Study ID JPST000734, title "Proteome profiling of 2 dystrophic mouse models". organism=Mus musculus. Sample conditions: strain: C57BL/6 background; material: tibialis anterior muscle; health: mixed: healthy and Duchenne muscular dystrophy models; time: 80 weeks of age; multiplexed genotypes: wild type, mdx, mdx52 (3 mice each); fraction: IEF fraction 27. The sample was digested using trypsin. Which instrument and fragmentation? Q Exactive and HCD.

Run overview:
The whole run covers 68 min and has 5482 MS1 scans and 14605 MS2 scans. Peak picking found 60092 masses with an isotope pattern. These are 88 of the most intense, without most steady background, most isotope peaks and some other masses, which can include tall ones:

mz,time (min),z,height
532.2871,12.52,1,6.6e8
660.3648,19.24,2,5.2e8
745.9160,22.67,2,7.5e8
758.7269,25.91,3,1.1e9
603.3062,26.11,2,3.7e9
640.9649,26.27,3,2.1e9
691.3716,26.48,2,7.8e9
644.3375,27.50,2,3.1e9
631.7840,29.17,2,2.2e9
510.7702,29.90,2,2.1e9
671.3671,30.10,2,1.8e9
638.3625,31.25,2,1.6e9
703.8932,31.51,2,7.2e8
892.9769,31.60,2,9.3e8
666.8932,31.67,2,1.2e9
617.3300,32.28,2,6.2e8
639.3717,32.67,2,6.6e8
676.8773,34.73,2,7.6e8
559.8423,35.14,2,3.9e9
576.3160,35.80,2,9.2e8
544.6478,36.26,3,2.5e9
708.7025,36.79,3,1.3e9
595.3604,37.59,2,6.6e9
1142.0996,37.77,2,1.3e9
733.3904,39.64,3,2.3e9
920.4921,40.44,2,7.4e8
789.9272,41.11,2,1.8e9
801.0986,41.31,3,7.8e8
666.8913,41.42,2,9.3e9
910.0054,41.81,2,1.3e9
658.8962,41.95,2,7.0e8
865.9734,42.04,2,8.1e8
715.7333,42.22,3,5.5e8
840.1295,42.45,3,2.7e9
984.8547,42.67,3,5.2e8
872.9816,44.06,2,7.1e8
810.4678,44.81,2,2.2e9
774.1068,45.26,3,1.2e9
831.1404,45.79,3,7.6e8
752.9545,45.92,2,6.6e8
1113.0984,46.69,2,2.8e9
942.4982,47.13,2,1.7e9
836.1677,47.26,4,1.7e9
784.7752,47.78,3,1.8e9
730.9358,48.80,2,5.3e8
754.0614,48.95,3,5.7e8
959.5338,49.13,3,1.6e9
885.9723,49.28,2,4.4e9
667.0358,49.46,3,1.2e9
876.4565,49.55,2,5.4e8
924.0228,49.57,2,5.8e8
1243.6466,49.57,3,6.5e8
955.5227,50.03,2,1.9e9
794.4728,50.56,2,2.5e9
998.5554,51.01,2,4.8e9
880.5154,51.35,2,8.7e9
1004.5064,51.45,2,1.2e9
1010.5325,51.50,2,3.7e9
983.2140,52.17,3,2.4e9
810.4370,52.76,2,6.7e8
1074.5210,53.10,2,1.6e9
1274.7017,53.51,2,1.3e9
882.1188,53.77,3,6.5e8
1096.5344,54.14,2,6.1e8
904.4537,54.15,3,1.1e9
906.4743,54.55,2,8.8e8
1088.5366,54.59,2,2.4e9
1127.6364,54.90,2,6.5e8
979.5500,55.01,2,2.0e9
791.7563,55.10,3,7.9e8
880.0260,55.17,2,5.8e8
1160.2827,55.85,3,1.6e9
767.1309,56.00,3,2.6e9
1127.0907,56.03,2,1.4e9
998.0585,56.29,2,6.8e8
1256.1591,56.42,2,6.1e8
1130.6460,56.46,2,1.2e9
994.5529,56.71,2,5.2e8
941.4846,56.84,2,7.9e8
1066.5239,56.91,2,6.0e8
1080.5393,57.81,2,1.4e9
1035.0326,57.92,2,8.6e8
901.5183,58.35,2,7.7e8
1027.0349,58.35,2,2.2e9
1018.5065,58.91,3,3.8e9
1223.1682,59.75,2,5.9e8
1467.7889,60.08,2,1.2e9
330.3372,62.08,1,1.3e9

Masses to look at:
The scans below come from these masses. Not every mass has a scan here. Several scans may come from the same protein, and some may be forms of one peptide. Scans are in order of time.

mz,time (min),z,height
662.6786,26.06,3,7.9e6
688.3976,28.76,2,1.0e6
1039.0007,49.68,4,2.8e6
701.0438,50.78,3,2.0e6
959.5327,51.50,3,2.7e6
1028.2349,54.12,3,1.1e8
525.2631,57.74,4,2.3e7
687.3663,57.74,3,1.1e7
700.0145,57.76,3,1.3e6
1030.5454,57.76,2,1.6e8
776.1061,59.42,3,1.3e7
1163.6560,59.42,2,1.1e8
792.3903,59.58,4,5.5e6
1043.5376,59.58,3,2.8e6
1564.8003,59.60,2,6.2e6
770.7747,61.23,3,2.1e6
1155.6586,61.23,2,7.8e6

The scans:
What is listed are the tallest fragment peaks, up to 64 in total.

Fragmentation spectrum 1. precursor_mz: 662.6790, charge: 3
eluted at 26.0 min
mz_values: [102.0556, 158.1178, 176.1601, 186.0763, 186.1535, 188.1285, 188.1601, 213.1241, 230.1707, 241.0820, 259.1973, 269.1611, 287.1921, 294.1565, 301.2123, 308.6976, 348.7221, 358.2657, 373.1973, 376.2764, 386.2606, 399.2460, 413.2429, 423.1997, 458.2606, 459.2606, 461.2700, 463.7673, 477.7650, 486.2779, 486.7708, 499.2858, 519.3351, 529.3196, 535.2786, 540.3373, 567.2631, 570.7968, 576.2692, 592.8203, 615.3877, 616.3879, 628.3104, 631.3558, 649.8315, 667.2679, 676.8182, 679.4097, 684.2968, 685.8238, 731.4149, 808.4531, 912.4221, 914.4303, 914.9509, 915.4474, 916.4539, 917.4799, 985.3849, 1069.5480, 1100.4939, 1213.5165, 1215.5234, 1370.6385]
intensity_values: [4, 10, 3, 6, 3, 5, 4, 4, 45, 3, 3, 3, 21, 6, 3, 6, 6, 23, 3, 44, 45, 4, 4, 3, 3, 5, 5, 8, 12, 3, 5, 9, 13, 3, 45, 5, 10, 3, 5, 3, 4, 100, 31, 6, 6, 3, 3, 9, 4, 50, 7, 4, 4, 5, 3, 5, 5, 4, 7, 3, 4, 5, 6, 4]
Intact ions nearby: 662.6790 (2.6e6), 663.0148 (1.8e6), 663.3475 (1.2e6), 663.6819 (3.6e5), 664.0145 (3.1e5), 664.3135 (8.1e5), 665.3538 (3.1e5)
Best match: [TMT6plex]-GVPGREEDADDPE[Methyl]K[TMT6plex]
Conf.: fairly confident, 90%
Alternative assignments: nothing close
From: Ryanodine receptor 1 (Ryr1, E9PZQ0)
Assignments: 102.0556 E immonium, 230.1707 cleaved tag, 259.1973 a1, 287.1921 b1, 308.6976 y3 2+, 348.7221 b5 2+, 358.2657 a2, 376.2764 y1, 386.2606 b2, 413.2429 b6 2+, 477.7650 b7 2+, 519.3351 y2, 535.2786 b8 2+, 540.3373 b4, 570.7968 b9 2+, 616.3879 y3, 628.3104 b10 2+, 676.8182 b11-H2O 2+, 679.4097 b5-NH3, 684.2968 int(PGREED), 685.8238 b11 2+, 731.4149 y4, 808.4531 b6-NH3, 917.4799 y6, 1069.5480 b8, 1370.6385 b11

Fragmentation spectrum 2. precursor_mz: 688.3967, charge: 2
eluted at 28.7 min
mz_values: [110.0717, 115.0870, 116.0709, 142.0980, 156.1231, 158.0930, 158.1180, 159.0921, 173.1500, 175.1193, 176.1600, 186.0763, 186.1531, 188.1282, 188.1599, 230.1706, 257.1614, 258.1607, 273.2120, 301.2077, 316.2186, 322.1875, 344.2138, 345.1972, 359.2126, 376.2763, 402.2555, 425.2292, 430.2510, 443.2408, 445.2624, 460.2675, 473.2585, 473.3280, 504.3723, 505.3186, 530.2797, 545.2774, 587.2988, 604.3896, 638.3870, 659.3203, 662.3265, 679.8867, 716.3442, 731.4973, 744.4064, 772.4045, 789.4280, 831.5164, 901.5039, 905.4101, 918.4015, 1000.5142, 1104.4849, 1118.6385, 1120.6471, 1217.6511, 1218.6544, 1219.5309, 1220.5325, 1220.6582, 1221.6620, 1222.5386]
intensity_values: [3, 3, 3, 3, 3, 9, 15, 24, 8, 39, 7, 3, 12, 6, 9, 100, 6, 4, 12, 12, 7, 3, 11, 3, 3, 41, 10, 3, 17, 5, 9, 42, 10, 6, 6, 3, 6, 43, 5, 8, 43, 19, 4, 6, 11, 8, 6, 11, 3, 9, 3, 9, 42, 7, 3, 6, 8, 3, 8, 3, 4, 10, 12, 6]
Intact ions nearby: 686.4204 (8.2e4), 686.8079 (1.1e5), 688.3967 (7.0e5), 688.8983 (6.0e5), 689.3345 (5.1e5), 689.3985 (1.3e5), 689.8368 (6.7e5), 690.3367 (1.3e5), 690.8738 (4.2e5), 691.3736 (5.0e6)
Best match: [TMT6plex]-AEDNLK[Succinyl]K[TMT6plex]
Conf.: fairly confident, 90%
Alternative assignments: nothing close
From: Ryanodine receptor 1 (Ryr1, E9PZQ0)
Assignments: 230.1706 cleaved tag, 273.2120 a1, 301.2077 b1, 376.2763 y1, 402.2555 a2, 430.2510 b2, 545.2774 b3, 604.3896 y2, 659.3203 b4, 679.8867 p-NH3 2+, 744.4064 a5, 772.4045 b5, 831.5164 y4, 1000.5142 b6

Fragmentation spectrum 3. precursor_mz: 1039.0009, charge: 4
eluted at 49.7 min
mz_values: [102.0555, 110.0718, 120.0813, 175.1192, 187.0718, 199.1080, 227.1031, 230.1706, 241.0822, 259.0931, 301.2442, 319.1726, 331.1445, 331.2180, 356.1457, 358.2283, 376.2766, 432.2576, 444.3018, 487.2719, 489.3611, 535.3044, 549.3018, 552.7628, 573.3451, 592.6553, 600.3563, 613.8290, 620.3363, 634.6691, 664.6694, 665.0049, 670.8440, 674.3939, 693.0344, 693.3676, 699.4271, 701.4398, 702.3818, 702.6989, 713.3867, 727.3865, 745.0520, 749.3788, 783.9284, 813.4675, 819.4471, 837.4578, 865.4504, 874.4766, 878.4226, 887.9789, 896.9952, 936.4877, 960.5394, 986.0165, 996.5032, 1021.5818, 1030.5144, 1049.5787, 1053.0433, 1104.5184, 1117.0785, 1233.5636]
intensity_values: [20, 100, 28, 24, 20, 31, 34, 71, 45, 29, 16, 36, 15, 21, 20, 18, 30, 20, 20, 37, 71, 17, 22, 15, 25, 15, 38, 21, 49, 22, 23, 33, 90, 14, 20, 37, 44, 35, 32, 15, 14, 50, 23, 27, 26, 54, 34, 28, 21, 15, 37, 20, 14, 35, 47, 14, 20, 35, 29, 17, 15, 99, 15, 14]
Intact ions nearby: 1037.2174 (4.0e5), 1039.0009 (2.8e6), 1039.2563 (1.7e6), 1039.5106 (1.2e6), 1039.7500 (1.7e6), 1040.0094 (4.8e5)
Best match: [TMT6plex]-QELVNFHQDLLAHC[Carbamidomethyl]GIQLEGEEEEPEEESTLGSR via the M+1 peak
Conf.: confident, 99%
Alternative assignments: nothing close
From: Ryanodine receptor 1 (Ryr1, E9PZQ0)
Assignments: 102.0555 E immonium, 110.0718 H immonium, 120.0813 F immonium, 175.1192 y1, 187.0718 int(EG), 199.1080 int(EP-CO), 227.1031 int(EP), 230.1706 cleaved tag, 241.0822 int(EE-H2O), 259.0931 int(EE), 319.1726 y3, 331.1445 int(C[Carbamidomethyl]GI), 356.1457 int(EEP), 358.2283 b1, 432.2576 y4, 487.2719 b2, 549.3018 b7 2+, 552.7628 y10 2+, 600.3563 b3, 620.3363 y6, 664.6694 b15 3+, 665.0049 b15 3+ isotope, 670.8440 b9 2+, 699.4271 b4, 727.3865 b10 2+, 745.0520 b17 3+, 749.3788 y7, 783.9284 b11 2+, 813.4675 b5, 819.4471 b12 2+, 878.4226 y8, 887.9789 b13 2+, 960.5394 b6, 996.5032 b15 2+, 1053.0433 b16 2+, 1104.5184 y10, 1117.0785 b17 2+, 1233.5636 y11

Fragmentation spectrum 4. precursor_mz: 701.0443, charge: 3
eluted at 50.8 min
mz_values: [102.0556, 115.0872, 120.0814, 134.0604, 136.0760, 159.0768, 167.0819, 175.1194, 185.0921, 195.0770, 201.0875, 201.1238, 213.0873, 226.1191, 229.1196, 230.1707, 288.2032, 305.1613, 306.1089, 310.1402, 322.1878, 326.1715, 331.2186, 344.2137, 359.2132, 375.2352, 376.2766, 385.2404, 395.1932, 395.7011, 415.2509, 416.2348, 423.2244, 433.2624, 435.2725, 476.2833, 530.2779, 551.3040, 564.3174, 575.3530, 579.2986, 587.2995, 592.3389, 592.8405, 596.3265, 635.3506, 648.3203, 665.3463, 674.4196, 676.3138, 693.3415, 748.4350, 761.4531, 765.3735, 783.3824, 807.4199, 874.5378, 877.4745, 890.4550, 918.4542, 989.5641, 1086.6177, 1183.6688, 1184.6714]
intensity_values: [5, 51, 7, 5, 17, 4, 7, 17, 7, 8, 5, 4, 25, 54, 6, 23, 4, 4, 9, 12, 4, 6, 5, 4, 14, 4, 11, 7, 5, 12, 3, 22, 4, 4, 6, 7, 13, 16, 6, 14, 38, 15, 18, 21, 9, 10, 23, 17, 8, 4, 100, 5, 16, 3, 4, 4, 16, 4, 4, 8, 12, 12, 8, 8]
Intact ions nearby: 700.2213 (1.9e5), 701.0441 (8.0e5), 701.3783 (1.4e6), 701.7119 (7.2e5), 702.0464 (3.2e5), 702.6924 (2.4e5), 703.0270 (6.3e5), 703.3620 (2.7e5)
Best match: [TMT6plex]-EGYNPQPPDLSVVTLSR
Conf.: confident, 99%
Alternative assignments: nothing close
From: Ryanodine receptor 1 (Ryr1, E9PZQ0)
Assignments: 102.0556 E immonium, 136.0760 Y immonium, 175.1194 y1, 185.0921 int(PD-CO), 201.1238 int(LS), 213.0873 int(PD), 226.1191 int(PQ), 229.1196 int(DL), 230.1707 cleaved tag, 310.1402 int(PPD), 326.1715 int(PDL), 331.2186 a1, 359.2132 b1, 375.2352 y3, 416.2348 b2, 423.2244 int(PPDL), 476.2833 y4, 551.3040 a3, 575.3530 y5, 579.2986 b3, 592.3389 y11 2+, 592.8405 y11 2+ isotope, 665.3463 a4, 674.4196 y6, 676.3138 b4-NH3, 693.3415 b4, 761.4531 y7, 874.5378 y8, 890.4550 a6, 918.4542 b6, 989.5641 y9, 1086.6177 y10, 1183.6688 y11, 1184.6714 y11 isotope

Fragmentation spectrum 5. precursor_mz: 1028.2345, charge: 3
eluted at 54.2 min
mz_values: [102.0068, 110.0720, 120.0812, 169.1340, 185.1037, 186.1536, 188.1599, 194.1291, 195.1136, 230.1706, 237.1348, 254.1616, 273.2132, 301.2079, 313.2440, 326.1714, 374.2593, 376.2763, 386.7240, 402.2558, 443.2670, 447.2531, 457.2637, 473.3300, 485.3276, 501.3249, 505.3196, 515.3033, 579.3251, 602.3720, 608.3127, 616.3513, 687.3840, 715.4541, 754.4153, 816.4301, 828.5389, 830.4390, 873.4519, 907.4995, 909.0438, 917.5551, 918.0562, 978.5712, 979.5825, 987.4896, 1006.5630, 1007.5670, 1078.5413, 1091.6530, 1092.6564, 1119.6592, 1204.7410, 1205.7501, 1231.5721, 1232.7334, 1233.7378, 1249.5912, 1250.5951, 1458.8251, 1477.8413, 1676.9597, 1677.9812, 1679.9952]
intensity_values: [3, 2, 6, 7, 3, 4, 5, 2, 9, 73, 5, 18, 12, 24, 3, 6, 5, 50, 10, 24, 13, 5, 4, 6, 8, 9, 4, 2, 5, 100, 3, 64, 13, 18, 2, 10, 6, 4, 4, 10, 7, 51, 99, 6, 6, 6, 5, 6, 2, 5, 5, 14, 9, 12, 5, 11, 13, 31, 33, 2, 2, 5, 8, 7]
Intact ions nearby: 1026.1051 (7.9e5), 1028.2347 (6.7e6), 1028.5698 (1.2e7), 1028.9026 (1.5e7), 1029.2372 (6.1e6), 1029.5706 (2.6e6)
Best match: [TMT6plex]-ATVDAEGNFDPRPVETLNVIIPEK[TMT6plex]
Conf.: confident, 99%
Alternative assignments: nothing close
From: Ryanodine receptor 1 (Ryr1, E9PZQ0)
Assignments: 120.0812 F immonium, 230.1706 cleaved tag, 254.1616 int(PR), 273.2132 a1, 301.2079 b1, 326.1714 int(PVE), 374.2593 a2, 376.2763 y1, 402.2558 b2, 473.3300 a3, 501.3249 b3, 505.3196 y2, 579.3251 int(PRPVE), 602.3720 y3, 616.3513 b4, 687.3840 b5, 715.4541 y4, 816.4301 b6, 828.5389 y5, 873.4519 b7, 909.0438 y14-NH3 2+, 917.5551 y14 2+, 918.0562 y14 2+ isotope, 987.4896 b8, 1078.5413 b18 2+, 1231.5721 b10-H2O, 1249.5912 b10, 1250.5951 b10 isotope

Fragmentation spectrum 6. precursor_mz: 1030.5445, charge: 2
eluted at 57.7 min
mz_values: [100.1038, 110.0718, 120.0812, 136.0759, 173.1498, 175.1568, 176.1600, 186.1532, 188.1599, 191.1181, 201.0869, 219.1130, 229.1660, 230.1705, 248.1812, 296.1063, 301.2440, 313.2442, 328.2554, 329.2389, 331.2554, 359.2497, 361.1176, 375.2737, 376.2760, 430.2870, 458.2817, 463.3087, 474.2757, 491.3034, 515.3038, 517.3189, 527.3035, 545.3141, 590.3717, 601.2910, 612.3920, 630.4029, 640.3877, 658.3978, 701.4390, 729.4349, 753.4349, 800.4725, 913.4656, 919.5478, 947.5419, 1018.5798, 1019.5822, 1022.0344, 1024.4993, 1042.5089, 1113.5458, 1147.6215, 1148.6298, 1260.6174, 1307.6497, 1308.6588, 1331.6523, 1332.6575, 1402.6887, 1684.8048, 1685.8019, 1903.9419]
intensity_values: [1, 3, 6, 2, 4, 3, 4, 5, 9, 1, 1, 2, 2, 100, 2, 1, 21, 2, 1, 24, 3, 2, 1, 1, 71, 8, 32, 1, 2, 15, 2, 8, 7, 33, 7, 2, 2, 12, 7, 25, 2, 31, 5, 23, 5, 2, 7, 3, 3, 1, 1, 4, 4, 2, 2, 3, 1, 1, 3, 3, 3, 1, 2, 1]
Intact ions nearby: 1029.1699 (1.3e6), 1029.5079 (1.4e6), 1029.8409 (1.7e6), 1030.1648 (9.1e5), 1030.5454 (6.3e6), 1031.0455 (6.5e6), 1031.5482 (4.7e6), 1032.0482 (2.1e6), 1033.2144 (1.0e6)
Best match: [TMT6plex]-VESLAAFAEC[Carbamidomethyl]YVDK[TMT6plex]
Conf.: confident, 99%
Alternative assignments: nothing close
From: Ryanodine receptor 1 (Ryr1, E9PZQ0)
Assignments: 120.0812 F immonium, 136.0759 Y immonium, 191.1181 int(AF-CO), 201.0869 int(AE), 219.1130 int(AF), 230.1705 cleaved tag, 301.2440 a1, 329.2389 b1, 359.2497 y1-NH3, 361.1176 int(AEC[Carbamidomethyl]), 376.2760 y1, 430.2870 a2, 458.2817 b2, 474.2757 y2-NH3, 491.3034 y2, 517.3189 a3, 527.3035 b3-H2O, 545.3141 b3, 590.3717 y3, 630.4029 a4, 640.3877 b4-H2O, 658.3978 b4, 701.4390 a5, 729.4349 b5, 753.4349 y4, 800.4725 b6, 913.4656 y5, 919.5478 a7, 947.5419 b7, 1018.5798 b8, 1019.5822 b8 isotope, 1022.0344 p-NH3 2+, 1024.4993 y6-H2O, 1042.5089 y6, 1113.5458 y7, 1147.6215 b9, 1148.6298 b9 isotope, 1260.6174 y8, 1307.6497 b10, 1308.6588 b10 isotope, 1331.6523 y9, 1332.6575 y9 isotope, 1402.6887 y10, 1684.8048 b13, 1685.8019 b13 isotope

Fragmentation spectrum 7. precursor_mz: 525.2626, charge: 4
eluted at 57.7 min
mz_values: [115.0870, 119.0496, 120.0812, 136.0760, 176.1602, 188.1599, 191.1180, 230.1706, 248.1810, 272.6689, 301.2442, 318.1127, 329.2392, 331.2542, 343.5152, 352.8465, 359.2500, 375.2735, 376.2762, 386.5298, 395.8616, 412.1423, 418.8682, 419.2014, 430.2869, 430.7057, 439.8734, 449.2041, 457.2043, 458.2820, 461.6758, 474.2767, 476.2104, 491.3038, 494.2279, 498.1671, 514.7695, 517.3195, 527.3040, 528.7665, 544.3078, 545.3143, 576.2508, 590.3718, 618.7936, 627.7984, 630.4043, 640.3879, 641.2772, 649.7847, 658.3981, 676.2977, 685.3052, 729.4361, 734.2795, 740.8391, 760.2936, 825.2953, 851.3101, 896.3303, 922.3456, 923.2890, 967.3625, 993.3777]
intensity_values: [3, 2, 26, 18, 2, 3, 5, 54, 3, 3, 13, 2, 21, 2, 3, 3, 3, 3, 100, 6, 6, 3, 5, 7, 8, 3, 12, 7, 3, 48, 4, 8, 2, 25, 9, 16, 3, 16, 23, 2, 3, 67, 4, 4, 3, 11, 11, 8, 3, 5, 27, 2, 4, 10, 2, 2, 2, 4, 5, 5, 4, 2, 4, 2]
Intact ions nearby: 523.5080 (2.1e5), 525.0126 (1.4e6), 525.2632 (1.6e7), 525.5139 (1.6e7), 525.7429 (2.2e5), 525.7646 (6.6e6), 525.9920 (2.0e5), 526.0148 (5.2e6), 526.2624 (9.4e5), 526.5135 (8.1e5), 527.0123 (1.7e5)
Against scan 6, this peptide measures about 37.95 Da heavier. Shared peaks include that scan's b1, b2, b3, b4, b5, y1, y2 and y3.
Best match: [TMT6plex]-VESLAAFAEC[Carbamidomethyl]YVDK[TMT6plex] + a calcium ion in place of two protons (+37.947 Da) (site open)
Conf.: fairly confident, 90%
Alternative assignments: nothing close
From: Ryanodine receptor 1 (Ryr1, E9PZQ0)
Assignments: 120.0812 F immonium, 136.0760 Y immonium, 230.1706 cleaved tag, 301.2442 a1, 329.2392 b1, 359.2500 y1-NH3, 376.2762 y1, 430.2869 a2, 458.2820 b2, 474.2767 y2-NH3, 491.3038 y2, 517.3195 a3, 527.3040 b3-H2O, 545.3143 b3, 576.2508 y7 2+, 590.3718 y3, 630.4043 a4, 640.3879 b4-H2O, 641.2772 y8-NH3 2+, 649.7847 y8 2+, 658.3981 b4, 676.2977 y9-H2O 2+, 685.3052 y9 2+, 729.4361 b5

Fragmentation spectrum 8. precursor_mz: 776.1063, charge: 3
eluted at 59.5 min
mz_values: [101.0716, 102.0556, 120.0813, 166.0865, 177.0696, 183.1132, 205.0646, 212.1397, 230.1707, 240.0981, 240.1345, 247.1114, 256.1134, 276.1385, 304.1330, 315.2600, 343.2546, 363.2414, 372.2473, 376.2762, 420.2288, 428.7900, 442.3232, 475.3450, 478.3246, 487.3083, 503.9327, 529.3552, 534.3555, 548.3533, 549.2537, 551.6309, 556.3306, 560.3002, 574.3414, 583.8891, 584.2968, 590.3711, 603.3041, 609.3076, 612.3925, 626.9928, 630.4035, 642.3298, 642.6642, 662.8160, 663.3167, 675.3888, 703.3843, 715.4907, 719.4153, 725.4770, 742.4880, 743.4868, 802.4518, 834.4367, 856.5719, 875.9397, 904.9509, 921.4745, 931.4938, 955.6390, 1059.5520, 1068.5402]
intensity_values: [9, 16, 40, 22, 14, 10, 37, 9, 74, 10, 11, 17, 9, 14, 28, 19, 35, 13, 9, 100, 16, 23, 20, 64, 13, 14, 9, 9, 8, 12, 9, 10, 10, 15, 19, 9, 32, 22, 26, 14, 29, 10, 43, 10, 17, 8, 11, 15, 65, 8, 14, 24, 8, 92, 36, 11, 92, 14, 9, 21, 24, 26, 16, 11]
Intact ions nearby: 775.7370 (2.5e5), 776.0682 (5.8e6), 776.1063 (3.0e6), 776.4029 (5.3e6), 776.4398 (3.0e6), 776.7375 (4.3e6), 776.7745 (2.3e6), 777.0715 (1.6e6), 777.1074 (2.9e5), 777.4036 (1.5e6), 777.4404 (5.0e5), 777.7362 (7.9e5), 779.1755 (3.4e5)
Best match: [TMT6plex]-LVSTLLVM[Oxidation]GVFSDEDVK[TMT6plex]
Conf.: confident, 99%
Alternative assignments: nothing close
From: Ryanodine receptor 1 (Ryr1, E9PZQ0)
Assignments: 102.0556 E immonium, 120.0813 F immonium, 177.0696 int(M[Oxidation]G-CO), 205.0646 int(M[Oxidation]G), 230.1707 cleaved tag, 247.1114 int(VM[Oxidation]), 304.1330 int(VM[Oxidation]G), 315.2600 a1, 343.2546 b1, 376.2762 y1, 442.3232 b2, 475.3450 y2, 529.3552 b3, 590.3711 y3, 612.3925 b4-H2O, 630.4035 b4, 715.4907 a5, 719.4153 y4, 725.4770 b5-H2O, 743.4868 b5, 834.4367 y5, 856.5719 b6, 921.4745 y6, 955.6390 b7, 1068.5402 y7

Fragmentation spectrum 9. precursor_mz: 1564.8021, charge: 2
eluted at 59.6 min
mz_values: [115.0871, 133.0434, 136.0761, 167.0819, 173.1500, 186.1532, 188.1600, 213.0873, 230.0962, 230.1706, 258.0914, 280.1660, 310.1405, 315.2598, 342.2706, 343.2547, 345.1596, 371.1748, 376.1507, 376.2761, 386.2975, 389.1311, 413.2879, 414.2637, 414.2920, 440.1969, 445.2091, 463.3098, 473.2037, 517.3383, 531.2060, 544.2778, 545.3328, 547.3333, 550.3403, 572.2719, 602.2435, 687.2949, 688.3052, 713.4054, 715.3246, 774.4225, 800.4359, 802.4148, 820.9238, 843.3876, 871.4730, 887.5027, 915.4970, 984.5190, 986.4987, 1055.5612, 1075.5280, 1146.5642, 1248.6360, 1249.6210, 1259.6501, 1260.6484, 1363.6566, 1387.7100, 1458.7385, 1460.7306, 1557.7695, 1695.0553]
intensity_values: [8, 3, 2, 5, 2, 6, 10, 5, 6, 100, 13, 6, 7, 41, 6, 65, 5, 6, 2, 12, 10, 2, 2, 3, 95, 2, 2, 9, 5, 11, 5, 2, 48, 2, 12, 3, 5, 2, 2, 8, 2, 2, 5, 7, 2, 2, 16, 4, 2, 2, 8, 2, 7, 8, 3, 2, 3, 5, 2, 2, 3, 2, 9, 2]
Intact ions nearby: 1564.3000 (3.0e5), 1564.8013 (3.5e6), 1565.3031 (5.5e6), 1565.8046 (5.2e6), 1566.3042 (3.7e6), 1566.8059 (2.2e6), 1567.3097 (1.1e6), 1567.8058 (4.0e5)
Best match: [TMT6plex]-IAMPC[Carbamidomethyl]LC[Carbamidomethyl]AIAGALPPDYVDASYSSK[TMT6plex]
Conf.: confident, 99%
Alternative assignments: nothing close
From: Ryanodine receptor 1 (Ryr1, E9PZQ0)
Assignments: 133.0434 C(cam) immonium, 136.0761 Y immonium, 213.0873 int(PD), 230.0962 int(PC[Carbamidomethyl]-CO), 230.1706 cleaved tag, 258.0914 int(PC[Carbamidomethyl]), 310.1405 int(PPD), 315.2598 a1, 343.2547 b1, 345.1596 int(LC[Carbamidomethyl]A), 371.1748 int(PC[Carbamidomethyl]L), 376.1507 int(PDY), 376.2761 y1, 386.2975 a2, 389.1311 int(MPC[Carbamidomethyl]), 414.2920 b2, 463.3098 y2, 473.2037 int(PPDY), 517.3383 a3, 531.2060 int(PC[Carbamidomethyl]LC[Carbamidomethyl]), 545.3328 b3, 550.3403 y3, 572.2719 int(PPDYV), 602.2435 int(PC[Carbamidomethyl]LC[Carbamidomethyl]A), 687.2949 int(PPDYVD), 713.4054 y4, 715.3246 int(PC[Carbamidomethyl]LC[Carbamidomethyl]AI), 774.4225 a5, 800.4359 y5, 802.4148 b5, 871.4730 y6, 887.5027 a6, 915.4970 b6, 986.4987 y7, 1075.5280 b7, 1146.5642 b8, 1248.6360 y9, 1259.6501 b9, 1363.6566 y10, 1387.7100 b11, 1458.7385 b12, 1557.7695 y12

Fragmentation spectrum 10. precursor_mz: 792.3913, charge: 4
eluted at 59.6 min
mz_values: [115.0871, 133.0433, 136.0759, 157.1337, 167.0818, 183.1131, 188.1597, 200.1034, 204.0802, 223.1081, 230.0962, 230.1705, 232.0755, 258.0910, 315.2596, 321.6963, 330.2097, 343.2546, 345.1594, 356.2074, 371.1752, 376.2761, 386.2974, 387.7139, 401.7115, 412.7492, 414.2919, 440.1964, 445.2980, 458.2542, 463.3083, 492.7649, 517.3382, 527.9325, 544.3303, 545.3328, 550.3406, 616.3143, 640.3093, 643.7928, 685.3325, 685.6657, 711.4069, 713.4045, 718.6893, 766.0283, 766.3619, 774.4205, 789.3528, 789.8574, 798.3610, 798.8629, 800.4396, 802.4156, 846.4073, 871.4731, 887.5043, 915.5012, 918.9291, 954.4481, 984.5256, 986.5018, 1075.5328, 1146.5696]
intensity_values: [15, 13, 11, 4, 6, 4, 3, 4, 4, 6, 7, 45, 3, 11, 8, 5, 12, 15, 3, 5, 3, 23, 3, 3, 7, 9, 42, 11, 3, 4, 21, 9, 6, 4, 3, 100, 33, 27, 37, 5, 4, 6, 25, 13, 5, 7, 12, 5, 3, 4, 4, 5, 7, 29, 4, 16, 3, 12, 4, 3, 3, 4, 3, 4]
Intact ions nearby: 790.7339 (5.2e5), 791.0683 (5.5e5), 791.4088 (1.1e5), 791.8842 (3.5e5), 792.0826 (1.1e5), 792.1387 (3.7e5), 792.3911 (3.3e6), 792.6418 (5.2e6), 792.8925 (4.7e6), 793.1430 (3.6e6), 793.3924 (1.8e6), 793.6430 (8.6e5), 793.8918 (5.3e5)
Against scan 9, this peptide measures about 37.95 Da heavier. Recurring here: scan 9's b7, b8, y1, y2, y3, y4, y5 and y6.
Best match: [TMT6plex]-IAMPC[Carbamidomethyl]LC[Carbamidomethyl]AIAGALPPDYVDASYSSK[TMT6plex] plus a calcium ion in place of two protons (+37.947 Da), site not determined
Conf.: fairly confident, 90%
Alternative assignments: nothing close
From: Ryanodine receptor 1 (Ryr1, E9PZQ0)
Assignments: 133.0433 C(cam) immonium, 136.0759 Y immonium, 200.1034 int(AGA), 204.0802 int(C[Carbamidomethyl]A-CO), 230.0962 int(PC[Carbamidomethyl]-CO), 230.1705 cleaved tag, 232.0755 int(C[Carbamidomethyl]A), 258.0910 int(PC[Carbamidomethyl]), 315.2596 a1, 343.2546 b1, 345.1594 int(LC[Carbamidomethyl]A), 371.1752 int(PC[Carbamidomethyl]L), 376.2761 y1, 386.2974 a2, 414.2919 b2, 445.2980 y2-H2O, 463.3083 y2, 517.3382 a3, 545.3328 b3, 550.3406 y3, 643.7928 y9 2+, 713.4045 y4, 774.4205 a5, 789.3528 y12-H2O 2+, 789.8574 y12-H2O 2+ isotope, 798.3610 y12 2+, 798.8629 y12 2+ isotope, 800.4396 y5, 802.4156 b5, 871.4731 y6, 887.5043 a6, 915.5012 b6, 918.9291 y15 2+, 954.4481 y16 2+, 1075.5328 b7, 1146.5696 b8

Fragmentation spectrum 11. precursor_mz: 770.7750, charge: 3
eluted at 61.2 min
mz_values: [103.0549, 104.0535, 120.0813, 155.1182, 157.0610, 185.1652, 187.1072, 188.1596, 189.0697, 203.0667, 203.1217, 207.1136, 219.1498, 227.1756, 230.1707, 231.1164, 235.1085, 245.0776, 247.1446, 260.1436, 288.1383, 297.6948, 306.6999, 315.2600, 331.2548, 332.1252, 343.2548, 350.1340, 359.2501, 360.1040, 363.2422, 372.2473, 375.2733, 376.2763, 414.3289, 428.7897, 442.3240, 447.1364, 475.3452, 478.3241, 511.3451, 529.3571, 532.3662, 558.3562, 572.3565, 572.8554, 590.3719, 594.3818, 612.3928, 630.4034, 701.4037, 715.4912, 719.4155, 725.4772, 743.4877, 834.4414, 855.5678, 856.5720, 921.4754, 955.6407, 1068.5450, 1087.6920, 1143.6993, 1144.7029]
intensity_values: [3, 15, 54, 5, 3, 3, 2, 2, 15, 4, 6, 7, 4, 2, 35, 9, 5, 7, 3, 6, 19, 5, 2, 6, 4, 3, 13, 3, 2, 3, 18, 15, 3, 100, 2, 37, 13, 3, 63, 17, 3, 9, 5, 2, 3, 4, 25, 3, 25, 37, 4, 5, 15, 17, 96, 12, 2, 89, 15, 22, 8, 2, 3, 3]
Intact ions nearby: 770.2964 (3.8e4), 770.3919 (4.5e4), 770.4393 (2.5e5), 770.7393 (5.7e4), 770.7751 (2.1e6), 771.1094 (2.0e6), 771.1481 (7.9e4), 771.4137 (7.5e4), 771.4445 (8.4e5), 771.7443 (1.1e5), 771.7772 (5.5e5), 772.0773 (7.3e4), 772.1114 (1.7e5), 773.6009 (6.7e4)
Relative to scan 8, the neutral mass is about 15.99 Da lighter. The peaks in common include scan 8's b7, y1, y2, y3, y4, y5, y6 and y7.
Best match: [TMT6plex]-LVSTLLVMGVFSDEDVK[TMT6plex]
Conf.: confident, 99%
Alternative assignments: nothing close
From: Ryanodine receptor 1 (Ryr1, E9PZQ0)
Assignments: 104.0535 M immonium, 120.0813 F immonium, 187.1072 int(VS), 189.0697 int(MG), 203.0667 int(SD), 203.1217 int(VM-CO), 207.1136 int(FS-CO), 219.1498 int(VF-CO), 227.1756 int(LL), 230.1707 cleaved tag, 231.1164 int(VM), 235.1085 int(FS), 245.0776 int(DE), 247.1446 int(VF), 288.1383 int(VMG), 315.2600 a1, 332.1252 int(FSD-H2O), 343.2548 b1, 350.1340 int(FSD), 359.2501 y1-NH3, 360.1040 int(DED), 376.2763 y1, 414.3289 a2, 442.3240 b2, 447.1364 int(SDED), 475.3452 y2, 511.3451 b3-H2O, 529.3571 b3, 572.3565 y3-H2O, 590.3719 y3, 612.3928 b4-H2O, 630.4034 b4, 701.4037 y4-H2O, 715.4912 a5, 719.4155 y4, 725.4772 b5-H2O, 743.4877 b5, 834.4414 y5, 856.5720 b6, 921.4754 y6, 955.6407 b7, 1068.5450 y7, 1143.6993 b9, 1144.7029 b9 isotope

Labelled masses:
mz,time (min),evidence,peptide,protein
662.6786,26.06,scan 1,[TMT6plex]-GVPGREEDADDPE[Methyl]K[TMT6plex],Ryr1
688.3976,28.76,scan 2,[TMT6plex]-AEDNLK[Succinyl]K[TMT6plex],Ryr1
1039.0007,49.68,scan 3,[TMT6plex]-QELVNFHQDLLAHC[Carbamidomethyl]GIQLEGEEEEPEEESTLGSR via the M+1 peak,Ryr1
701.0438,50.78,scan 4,[TMT6plex]-EGYNPQPPDLSVVTLSR,Ryr1
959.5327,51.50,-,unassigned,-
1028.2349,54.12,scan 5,[TMT6plex]-ATVDAEGNFDPRPVETLNVIIPEK[TMT6plex],Ryr1
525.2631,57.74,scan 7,"[TMT6plex]-VESLAAFAEC[Carbamidomethyl]YVDK[TMT6plex] plus a calcium ion in place of two protons (+37.947 Da), site not determined",Ryr1
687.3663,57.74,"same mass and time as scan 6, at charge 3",[TMT6plex]-VESLAAFAEC[Carbamidomethyl]YVDK[TMT6plex],Ryr1
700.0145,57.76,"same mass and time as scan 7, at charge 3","[TMT6plex]-VESLAAFAEC[Carbamidomethyl]YVDK[TMT6plex] plus a calcium ion in place of two protons (+37.947 Da), site not determined",Ryr1
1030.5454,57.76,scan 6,[TMT6plex]-VESLAAFAEC[Carbamidomethyl]YVDK[TMT6plex],Ryr1
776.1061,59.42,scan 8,[TMT6plex]-LVSTLLVM[Oxidation]GVFSDEDVK[TMT6plex],Ryr1
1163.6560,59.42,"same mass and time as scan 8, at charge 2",[TMT6plex]-LVSTLLVM[Oxidation]GVFSDEDVK[TMT6plex],Ryr1
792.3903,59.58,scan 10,[TMT6plex]-IAMPC[Carbamidomethyl]LC[Carbamidomethyl]AIAGALPPDYVDASYSSK[TMT6plex] with a calcium ion in place of two protons (+37.947 Da) (unlocalised),Ryr1
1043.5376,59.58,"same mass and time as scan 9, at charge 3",[TMT6plex]-IAMPC[Carbamidomethyl]LC[Carbamidomethyl]AIAGALPPDYVDASYSSK[TMT6plex],Ryr1
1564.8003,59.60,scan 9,[TMT6plex]-IAMPC[Carbamidomethyl]LC[Carbamidomethyl]AIAGALPPDYVDASYSSK[TMT6plex],Ryr1
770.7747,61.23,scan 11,[TMT6plex]-LVSTLLVMGVFSDEDVK[TMT6plex],Ryr1
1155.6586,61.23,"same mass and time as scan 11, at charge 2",[TMT6plex]-LVSTLLVMGVFSDEDVK[TMT6plex],Ryr1

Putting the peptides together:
- Scans 1, 2, 3, 4, 5, 6, 7, 8, 9, 10 and 11: 8 peptides of Ryanodine receptor 1 (Ryr1, E9PZQ0). These scans cover residues 947-953, 1846-1862, 1956-1969, 2030-2063, 2699-2723, 2728-2751, 2854-2870 and 3579-3592 of its 5035 residues.